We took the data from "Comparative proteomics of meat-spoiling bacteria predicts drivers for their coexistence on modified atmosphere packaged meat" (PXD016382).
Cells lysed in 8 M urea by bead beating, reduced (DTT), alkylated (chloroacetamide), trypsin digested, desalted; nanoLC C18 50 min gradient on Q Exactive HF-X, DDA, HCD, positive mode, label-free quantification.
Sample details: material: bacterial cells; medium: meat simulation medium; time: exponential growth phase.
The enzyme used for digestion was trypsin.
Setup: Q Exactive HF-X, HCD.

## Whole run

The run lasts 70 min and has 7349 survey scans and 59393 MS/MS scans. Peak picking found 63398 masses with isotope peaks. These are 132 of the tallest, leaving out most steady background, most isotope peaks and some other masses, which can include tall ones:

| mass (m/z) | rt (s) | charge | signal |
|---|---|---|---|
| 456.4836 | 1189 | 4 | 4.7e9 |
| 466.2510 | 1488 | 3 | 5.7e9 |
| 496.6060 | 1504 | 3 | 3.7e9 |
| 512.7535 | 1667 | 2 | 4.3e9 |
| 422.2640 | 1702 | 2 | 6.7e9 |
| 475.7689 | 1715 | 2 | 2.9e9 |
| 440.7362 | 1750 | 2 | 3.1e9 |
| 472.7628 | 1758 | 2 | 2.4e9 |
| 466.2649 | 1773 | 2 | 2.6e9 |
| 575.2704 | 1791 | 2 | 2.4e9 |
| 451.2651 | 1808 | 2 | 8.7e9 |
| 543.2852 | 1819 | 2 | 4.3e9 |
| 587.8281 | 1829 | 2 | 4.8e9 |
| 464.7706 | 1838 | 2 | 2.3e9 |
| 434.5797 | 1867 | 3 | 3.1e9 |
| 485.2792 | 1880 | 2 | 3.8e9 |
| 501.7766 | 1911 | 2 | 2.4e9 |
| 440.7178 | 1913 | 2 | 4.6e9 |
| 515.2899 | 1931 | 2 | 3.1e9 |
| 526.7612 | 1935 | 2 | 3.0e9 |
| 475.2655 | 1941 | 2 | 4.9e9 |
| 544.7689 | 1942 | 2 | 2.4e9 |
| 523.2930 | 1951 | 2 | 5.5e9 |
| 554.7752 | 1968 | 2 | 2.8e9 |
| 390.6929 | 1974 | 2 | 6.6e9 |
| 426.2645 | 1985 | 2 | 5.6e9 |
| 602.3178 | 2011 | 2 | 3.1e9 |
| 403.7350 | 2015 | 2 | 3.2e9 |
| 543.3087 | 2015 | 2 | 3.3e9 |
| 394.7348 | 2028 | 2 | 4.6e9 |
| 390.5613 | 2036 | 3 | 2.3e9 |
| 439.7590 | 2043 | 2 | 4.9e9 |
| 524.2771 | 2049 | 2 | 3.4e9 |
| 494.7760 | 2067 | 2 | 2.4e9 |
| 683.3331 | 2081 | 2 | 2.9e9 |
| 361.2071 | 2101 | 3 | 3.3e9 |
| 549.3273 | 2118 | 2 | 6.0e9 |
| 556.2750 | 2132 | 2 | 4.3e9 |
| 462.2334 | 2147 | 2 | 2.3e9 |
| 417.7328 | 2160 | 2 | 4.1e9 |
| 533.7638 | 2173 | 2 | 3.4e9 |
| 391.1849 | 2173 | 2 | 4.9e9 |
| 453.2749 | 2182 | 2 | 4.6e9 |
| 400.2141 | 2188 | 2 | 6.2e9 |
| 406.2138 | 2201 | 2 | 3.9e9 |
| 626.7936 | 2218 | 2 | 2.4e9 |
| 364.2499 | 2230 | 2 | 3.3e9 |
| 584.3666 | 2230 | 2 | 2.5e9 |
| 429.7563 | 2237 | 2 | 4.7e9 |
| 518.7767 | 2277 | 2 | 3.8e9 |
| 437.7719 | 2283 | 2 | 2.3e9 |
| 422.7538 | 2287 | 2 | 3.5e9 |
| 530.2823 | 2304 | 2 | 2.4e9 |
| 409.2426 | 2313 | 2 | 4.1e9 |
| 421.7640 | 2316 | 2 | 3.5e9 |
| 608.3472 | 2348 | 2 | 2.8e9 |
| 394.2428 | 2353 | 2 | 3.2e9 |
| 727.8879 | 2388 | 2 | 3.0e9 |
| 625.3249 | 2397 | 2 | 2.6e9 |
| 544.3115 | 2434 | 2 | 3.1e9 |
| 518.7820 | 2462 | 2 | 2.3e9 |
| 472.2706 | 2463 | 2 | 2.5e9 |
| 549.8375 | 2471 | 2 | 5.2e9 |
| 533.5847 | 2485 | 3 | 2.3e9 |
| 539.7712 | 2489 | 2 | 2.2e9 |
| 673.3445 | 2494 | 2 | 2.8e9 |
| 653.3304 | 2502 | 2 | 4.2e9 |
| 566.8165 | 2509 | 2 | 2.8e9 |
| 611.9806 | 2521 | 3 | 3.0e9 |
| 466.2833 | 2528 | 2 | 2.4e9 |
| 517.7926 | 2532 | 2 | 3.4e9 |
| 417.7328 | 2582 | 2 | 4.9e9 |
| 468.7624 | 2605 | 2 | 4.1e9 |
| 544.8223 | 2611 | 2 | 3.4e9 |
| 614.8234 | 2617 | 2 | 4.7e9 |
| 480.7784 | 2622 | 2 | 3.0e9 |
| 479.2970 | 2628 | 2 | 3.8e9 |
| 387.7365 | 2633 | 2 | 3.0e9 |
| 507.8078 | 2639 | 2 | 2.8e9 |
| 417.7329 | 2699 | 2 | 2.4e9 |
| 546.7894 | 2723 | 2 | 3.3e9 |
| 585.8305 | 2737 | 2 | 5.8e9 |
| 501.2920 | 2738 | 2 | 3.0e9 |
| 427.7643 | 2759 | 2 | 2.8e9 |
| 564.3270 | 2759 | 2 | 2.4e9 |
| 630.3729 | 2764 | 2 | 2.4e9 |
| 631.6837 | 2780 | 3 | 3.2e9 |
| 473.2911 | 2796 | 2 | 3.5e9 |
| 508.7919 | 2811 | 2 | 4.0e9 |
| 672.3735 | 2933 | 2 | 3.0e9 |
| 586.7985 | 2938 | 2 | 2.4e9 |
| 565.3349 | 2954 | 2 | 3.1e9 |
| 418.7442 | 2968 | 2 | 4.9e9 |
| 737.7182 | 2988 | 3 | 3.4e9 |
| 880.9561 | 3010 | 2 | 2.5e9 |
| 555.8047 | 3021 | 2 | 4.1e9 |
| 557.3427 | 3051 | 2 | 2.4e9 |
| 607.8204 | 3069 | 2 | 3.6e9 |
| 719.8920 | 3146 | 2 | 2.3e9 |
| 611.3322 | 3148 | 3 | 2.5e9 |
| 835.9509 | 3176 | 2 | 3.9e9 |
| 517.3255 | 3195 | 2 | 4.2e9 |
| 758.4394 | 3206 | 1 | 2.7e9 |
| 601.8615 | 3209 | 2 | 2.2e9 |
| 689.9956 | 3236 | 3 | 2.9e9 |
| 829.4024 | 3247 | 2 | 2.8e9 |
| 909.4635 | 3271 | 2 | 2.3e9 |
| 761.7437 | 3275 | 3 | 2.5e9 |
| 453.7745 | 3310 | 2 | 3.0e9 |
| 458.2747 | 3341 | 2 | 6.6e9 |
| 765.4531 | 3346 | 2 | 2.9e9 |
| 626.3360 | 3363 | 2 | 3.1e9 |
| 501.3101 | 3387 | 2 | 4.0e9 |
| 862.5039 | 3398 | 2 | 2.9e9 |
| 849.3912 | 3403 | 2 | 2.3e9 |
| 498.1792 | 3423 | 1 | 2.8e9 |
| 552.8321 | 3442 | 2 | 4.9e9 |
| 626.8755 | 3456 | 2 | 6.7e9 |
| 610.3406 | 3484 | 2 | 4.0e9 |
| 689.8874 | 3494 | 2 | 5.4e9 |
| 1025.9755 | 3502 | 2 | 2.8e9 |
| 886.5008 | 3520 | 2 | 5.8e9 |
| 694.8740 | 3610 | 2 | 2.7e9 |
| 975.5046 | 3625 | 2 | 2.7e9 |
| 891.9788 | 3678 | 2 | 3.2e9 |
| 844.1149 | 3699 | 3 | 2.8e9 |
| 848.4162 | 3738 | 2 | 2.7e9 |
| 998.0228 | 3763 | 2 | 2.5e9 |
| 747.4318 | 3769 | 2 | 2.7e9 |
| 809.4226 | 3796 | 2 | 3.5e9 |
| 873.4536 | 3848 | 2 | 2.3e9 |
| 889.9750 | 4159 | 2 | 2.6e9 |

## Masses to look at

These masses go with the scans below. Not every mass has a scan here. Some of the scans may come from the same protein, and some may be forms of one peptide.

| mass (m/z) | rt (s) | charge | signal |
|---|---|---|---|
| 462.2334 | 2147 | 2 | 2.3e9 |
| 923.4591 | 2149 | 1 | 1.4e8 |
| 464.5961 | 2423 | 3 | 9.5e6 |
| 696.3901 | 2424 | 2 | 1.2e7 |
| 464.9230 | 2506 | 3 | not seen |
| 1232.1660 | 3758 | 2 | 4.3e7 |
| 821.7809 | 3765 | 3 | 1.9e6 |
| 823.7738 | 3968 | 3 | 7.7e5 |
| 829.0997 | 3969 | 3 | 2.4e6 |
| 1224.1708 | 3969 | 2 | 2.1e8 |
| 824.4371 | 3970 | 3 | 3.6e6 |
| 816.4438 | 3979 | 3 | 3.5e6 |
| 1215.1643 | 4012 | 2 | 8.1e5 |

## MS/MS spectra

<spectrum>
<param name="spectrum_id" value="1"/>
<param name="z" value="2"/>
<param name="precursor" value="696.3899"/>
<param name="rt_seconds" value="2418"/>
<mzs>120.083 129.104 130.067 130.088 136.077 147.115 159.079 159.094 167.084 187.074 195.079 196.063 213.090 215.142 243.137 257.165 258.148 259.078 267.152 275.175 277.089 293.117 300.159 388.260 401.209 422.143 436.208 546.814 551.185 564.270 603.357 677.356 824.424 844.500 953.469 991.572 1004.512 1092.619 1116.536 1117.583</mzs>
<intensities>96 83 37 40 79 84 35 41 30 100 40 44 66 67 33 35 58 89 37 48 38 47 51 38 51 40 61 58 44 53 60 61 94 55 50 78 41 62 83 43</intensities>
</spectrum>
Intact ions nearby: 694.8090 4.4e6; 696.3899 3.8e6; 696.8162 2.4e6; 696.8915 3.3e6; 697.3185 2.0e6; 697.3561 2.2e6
Annotation: immonium F (120.083), y1-H2O (129.104), y1-NH3 (130.088), y1 (147.115), a2 (159.079), b2 (187.074), int LT (215.142), int EL (243.137), y2-H2O (257.165), y2-NH3 (258.148), y2 (275.175), b3 (300.159), y3 (388.260), b4 (401.209), y9 2+ (546.814), y10 2+ (603.357), y7 (844.500), y8 (991.572), b9 (1004.512), y9 (1092.619)
Proposed peptides:
1) GELTFNDKVIQK (0.99)
Likely also present: EM[Oxidation]YEFIQSSDK/2 at m/z 696.81, with b2 (277.089), y4 (436.208), y5 (564.270), y6 (677.356), y7 (824.424), y8 (953.469), y9 (1116.536)

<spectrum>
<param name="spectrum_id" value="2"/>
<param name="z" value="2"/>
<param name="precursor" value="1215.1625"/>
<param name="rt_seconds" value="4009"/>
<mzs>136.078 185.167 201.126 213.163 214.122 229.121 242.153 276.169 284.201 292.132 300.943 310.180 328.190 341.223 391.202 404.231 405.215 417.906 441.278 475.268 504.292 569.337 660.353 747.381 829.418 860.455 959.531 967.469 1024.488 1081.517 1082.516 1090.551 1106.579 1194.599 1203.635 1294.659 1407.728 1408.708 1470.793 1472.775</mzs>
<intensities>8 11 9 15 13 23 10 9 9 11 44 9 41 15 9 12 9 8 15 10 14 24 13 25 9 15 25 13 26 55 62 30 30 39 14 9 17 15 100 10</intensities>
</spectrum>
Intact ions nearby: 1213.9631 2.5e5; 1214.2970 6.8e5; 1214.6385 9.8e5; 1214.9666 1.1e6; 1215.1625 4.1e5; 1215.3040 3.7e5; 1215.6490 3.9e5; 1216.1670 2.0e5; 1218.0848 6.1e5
Annotation: none made
Proposed peptides: no reliable match

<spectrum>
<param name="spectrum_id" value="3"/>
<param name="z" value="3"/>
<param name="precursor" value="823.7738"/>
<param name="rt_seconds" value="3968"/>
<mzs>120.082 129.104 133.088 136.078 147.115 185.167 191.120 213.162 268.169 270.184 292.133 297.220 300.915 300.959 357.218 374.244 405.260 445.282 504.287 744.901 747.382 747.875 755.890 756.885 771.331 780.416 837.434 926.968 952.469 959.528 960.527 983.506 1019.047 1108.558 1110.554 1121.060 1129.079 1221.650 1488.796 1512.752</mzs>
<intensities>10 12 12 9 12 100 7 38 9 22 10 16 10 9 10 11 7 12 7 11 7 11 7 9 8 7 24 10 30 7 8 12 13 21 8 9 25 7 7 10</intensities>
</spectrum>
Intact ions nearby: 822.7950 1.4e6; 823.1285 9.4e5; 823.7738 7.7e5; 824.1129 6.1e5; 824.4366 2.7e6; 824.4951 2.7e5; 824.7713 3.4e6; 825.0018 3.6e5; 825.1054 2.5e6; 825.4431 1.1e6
Annotation: immonium F (120.082), y1-H2O (129.104), immonium Y (136.078), y1 (147.115), a2 (185.167), b2 (213.162), int PGL (268.169), b3 (270.184), int GYA (292.133), y3-NH3 (357.218), y3 (374.244), y4 (445.282), b5 (504.287), y15 2+ (744.901), y7 (780.416), y8 (837.434), y18 2+ (926.968), y9 (952.469), y20 2+ (1019.047), y11 (1108.558), y22 2+ (1129.079), y12 (1221.650), y15 (1488.796)
Proposed peptides:
1) VIGYAIENVPGLLGVDGGFMANIK plus a sodium ion in place of a proton (+21.982 Da), site not determined (0.90)

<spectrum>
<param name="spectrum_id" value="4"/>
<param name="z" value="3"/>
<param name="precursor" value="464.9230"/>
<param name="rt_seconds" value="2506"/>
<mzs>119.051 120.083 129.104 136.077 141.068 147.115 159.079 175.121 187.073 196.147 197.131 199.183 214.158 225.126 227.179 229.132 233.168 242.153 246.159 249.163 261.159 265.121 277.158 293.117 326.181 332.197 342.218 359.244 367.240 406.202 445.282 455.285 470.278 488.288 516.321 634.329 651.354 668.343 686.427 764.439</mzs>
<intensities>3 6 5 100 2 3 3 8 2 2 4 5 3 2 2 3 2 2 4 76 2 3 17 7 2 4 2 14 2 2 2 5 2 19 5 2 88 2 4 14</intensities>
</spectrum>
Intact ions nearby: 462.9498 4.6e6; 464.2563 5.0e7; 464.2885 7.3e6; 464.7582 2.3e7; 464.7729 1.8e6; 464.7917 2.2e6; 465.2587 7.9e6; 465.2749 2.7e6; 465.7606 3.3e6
Annotation: immonium F (120.083), immonium Y (136.077), y1 (175.121), y2-NH3 (229.132), y2 (246.159), int YE-CO (265.121), int YE (293.117), y5 2+ (326.181), y3-NH3 (342.218), y3 (359.244), int YEI (406.202), y4-H2O (470.278), y4 (488.288), y5-NH3 (634.329), y5 (651.354)
Proposed peptides:
1) FTHSLGVYEIAR (0.85)
2) something unlisted (0.15)

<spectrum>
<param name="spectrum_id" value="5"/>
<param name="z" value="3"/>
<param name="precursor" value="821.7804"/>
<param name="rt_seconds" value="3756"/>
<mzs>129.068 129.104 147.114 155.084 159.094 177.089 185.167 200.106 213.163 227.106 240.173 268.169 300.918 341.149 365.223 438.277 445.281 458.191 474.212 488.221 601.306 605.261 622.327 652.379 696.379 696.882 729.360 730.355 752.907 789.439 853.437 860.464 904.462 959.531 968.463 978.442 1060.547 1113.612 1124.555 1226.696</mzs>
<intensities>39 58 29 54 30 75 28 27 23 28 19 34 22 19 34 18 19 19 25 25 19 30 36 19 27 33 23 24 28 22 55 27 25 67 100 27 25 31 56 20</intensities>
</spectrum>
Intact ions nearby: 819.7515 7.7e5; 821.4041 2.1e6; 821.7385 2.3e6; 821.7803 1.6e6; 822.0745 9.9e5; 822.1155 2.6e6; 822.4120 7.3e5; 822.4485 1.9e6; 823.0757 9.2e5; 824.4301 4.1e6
Against scan 3, this peptide measures about 5.98 Da lighter. Recurring here: that scan's b2, y1 and y4.
Annotation: y1-H2O (129.104), y1 (147.114), a2 (185.167), b2 (213.163), int PGL (268.169), int PGLLG (438.277), y4 (445.281), y15 2+ (752.907), y8-CH4SO (789.439), y8 (853.437), b8 (860.464), y9-CH4SO (904.462), b9 (959.531), y9 (968.463), b11 (1113.612), y11 (1124.555), b12 (1226.696)
Proposed peptides:
1) VIGYAIENVPGLLGVDGGFM[Oxidation]ANIK (0.90)

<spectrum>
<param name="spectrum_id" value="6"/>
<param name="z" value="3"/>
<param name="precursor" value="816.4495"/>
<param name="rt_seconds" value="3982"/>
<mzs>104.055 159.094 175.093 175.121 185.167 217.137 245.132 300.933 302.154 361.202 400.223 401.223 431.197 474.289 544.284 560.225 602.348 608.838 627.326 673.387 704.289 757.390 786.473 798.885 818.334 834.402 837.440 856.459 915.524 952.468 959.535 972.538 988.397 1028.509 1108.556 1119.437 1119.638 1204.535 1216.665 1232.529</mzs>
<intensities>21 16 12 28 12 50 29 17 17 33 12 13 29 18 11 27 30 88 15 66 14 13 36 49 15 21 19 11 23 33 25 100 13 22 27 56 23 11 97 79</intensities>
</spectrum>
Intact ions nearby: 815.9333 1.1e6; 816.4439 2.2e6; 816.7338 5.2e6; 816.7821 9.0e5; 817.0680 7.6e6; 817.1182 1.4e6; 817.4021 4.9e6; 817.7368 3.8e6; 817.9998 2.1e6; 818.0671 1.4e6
Against scan 5, this peptide measures about 15.99 Da lighter. Shared peaks include scan 5's b9. Moved by the same mass: scan 5's y8 to 837.440, y9 to 952.468, y11 to 1108.556.
Annotation: immonium M (104.055), a2 (185.167), y8 (837.440), y9 (952.468), b9 (959.535), y11 (1108.556)
Proposed peptides:
1) VIGYAIENVPGLLGVDGGFMANIK (0.60)
2) something unlisted (0.40)

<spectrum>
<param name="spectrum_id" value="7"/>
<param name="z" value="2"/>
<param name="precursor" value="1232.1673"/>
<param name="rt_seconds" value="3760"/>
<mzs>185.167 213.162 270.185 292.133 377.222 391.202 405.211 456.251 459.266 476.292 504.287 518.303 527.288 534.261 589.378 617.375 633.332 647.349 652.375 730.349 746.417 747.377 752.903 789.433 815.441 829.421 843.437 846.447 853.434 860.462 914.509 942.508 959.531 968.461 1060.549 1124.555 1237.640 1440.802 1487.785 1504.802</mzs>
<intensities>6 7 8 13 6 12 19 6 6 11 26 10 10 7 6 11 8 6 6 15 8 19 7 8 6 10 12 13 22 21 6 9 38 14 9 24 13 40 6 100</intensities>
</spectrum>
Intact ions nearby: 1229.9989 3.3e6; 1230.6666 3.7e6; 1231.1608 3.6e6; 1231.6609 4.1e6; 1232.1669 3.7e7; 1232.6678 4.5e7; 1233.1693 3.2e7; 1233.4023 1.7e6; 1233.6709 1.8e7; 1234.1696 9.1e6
Same neutral mass as scan 5, in a different charge state and at about the same time. The peaks in common include that scan's b2, b8, b9, y8, y9, y11 and y15 2+.
Annotation: a2 (185.167), b2 (213.162), b3 (270.185), int GYA (292.133), int IENV (456.251), a5 (476.292), b5 (504.287), a6 (589.378), b6 (617.375), b7 (746.417), y15 2+ (752.903), y8-CH4SO (789.433), b8-NH3 (843.437), y8 (853.434), b8 (860.462), b9-NH3 (942.508), b9 (959.531), y9 (968.461), y11-CH4SO (1060.549), y11 (1124.555), y12 (1237.640), y15-CH4SO (1440.802), y15-NH3 (1487.785), y15 (1504.802)
Proposed peptides:
1) VIGYAIENVPGLLGVDGGFM[Oxidation]ANIK (0.90)

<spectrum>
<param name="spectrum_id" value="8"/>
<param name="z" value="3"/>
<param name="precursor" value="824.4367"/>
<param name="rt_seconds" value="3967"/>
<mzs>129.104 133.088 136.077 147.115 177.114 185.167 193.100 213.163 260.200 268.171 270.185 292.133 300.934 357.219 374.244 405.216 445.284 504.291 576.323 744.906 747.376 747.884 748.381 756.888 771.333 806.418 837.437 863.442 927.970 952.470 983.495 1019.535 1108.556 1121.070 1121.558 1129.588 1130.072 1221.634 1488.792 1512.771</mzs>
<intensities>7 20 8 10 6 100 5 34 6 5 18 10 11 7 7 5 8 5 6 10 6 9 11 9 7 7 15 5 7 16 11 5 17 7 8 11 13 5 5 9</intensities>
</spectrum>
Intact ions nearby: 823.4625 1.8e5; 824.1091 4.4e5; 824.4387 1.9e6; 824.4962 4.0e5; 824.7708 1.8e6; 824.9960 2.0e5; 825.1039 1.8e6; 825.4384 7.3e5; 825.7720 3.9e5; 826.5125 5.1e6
Annotation: none made
Proposed peptides: not identified

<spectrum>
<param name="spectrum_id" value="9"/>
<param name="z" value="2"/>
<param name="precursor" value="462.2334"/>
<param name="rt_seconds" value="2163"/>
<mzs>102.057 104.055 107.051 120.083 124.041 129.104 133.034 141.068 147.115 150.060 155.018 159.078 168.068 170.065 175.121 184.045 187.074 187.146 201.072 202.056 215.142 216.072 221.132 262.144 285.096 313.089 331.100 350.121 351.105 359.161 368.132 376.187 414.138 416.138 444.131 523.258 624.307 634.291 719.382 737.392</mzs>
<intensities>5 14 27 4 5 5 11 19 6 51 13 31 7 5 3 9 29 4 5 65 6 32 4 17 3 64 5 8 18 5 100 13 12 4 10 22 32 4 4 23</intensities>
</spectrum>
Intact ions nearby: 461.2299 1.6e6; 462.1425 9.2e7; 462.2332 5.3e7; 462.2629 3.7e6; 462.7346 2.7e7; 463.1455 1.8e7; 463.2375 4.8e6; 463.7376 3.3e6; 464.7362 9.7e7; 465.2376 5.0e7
Compared with scan 1, this peptide measures about 468.31 Da lighter. Shared peaks include scan 1's b2 and y1. Shifted by that mass: that scan's y7 to 376.187 (y3 here), y8 to 523.258 (y4 here), y9 to 624.307 (y5 here).
Annotation: immonium E (102.057), immonium F (120.083), y1-H2O (129.104), y1 (147.115), a2 (159.078), b2 (187.074), y2 (262.144), y3-NH3 (359.161), y3 (376.187), y4 (523.258), y5 (624.307), y6-H2O (719.382), y6 (737.392)
Proposed peptides:
1) GELTFNDK (0.99)

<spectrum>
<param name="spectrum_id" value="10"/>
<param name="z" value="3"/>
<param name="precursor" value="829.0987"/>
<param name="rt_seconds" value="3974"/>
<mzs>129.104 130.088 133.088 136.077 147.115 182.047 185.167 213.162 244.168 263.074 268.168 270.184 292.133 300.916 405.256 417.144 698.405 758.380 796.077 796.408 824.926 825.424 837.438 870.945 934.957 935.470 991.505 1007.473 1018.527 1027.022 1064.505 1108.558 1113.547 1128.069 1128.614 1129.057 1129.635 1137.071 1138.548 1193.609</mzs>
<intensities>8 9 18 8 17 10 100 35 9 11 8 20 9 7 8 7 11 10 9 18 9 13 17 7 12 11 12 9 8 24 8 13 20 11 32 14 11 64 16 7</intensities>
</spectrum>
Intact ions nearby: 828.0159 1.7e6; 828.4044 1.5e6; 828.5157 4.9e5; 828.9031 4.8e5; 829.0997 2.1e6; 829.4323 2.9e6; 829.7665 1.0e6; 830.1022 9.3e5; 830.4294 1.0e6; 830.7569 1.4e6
Annotation: y1-H2O (129.104), y1-NH3 (130.088), immonium Y (136.077), y1 (147.115), a2 (185.167), b2 (213.162), int PGL (268.168), b3 (270.184), int GYA (292.133), y22 3+ (758.380), y23 3+ (796.077), y23 3+ iso1 (796.408), y8 (837.438), y18 2+ (934.957), y19 2+ (991.505), y20 2+ (1027.022), y21 2+ (1108.558), y22-H2O 2+ (1128.069), y22 2+ (1137.071), y23 2+ (1193.609)
Proposed peptides:
1) VIGYAIENVPGLLGVDGGFMANIK plus a calcium ion in place of two protons (+37.947 Da), site not determined (0.40)
2) something unlisted (0.60)

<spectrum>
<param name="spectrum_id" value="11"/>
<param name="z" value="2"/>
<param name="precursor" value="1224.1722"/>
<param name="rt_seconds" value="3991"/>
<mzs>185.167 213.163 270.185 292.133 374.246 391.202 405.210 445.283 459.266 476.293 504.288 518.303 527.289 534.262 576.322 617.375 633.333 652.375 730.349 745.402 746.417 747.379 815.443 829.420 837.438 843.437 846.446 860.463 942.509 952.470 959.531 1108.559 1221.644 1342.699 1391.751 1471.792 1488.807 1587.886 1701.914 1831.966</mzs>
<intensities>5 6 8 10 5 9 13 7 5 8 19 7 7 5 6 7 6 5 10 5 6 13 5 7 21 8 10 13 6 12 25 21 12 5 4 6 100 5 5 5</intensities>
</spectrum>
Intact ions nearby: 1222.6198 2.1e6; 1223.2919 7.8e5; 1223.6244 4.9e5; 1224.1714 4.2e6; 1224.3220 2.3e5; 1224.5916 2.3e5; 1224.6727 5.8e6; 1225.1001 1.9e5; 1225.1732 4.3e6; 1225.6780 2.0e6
Against scan 5, the neutral mass is about 15.99 Da lighter. The peaks in common include scan 5's b2, b8, b9 and y4. Moved by the same mass: scan 5's y8 to 837.438, y9 to 952.470, y11 to 1108.559.
Annotation: a2 (185.167), b2 (213.163), b3 (270.185), int GYA (292.133), y3 (374.246), y4 (445.283), a5 (476.293), b5 (504.288), y5 (576.322), b6 (617.375), b7 (746.417), y8 (837.438), b8-NH3 (843.437), b8 (860.463), b9-NH3 (942.509), y9 (952.470), b9 (959.531), y11 (1108.559), y12 (1221.644), y14 (1391.751), y15-NH3 (1471.792), y15 (1488.807), y16 (1587.886), y17 (1701.914)
Proposed peptides:
1) VIGYAIENVPGLLGVDGGFMANIK (0.99)

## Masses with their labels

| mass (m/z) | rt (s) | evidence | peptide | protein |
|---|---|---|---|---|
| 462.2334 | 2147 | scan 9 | GELTFNDK | Stress response regulator gls24 homolog (A0A9Q3SX80) |
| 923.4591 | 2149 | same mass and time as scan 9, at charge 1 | GELTFNDK | Stress response regulator gls24 homolog (A0A9Q3SX80) |
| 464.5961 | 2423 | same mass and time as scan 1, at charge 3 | GELTFNDKVIQK | Stress response regulator gls24 homolog (A0A9Q3SX80) |
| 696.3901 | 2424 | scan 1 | GELTFNDKVIQK | Stress response regulator gls24 homolog (A0A9Q3SX80) |
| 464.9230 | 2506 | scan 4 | FTHSLGVYEIAR | - |
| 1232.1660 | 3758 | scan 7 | VIGYAIENVPGLLGVDGGFM[Oxidation]ANIK | Stress response regulator gls24 homolog (A0A9Q3SX80) |
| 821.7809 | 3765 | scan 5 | VIGYAIENVPGLLGVDGGFM[Oxidation]ANIK | Stress response regulator gls24 homolog (A0A9Q3SX80) |
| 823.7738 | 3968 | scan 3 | VIGYAIENVPGLLGVDGGFMANIK and a sodium ion in place of a proton (+21.982 Da), position not fixed by the fragments | Stress response regulator gls24 homolog (A0A9Q3SX80) |
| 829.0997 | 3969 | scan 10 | VIGYAIENVPGLLGVDGGFMANIK, carrying a calcium ion in place of two protons (+37.947 Da) at an undetermined site (only a guess) | Stress response regulator gls24 homolog (A0A9Q3SX80), if the peptide is right |
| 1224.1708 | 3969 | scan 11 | VIGYAIENVPGLLGVDGGFMANIK | Stress response regulator gls24 homolog (A0A9Q3SX80) |
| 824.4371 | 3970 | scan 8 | not assigned | - |
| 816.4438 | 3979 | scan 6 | VIGYAIENVPGLLGVDGGFMANIK (uncertain) | Stress response regulator gls24 homolog (A0A9Q3SX80), if the peptide is right |
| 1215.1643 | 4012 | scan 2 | not assigned | - |

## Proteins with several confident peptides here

- Scans 1, 3, 5, 7, 9 and 11: 3 peptides of Stress response regulator gls24 homolog (KIJ12_05060, A0A9Q3SX80). These scans cover residues 18-53 of its 173 residues. Scans 6 and 10 may belong here too.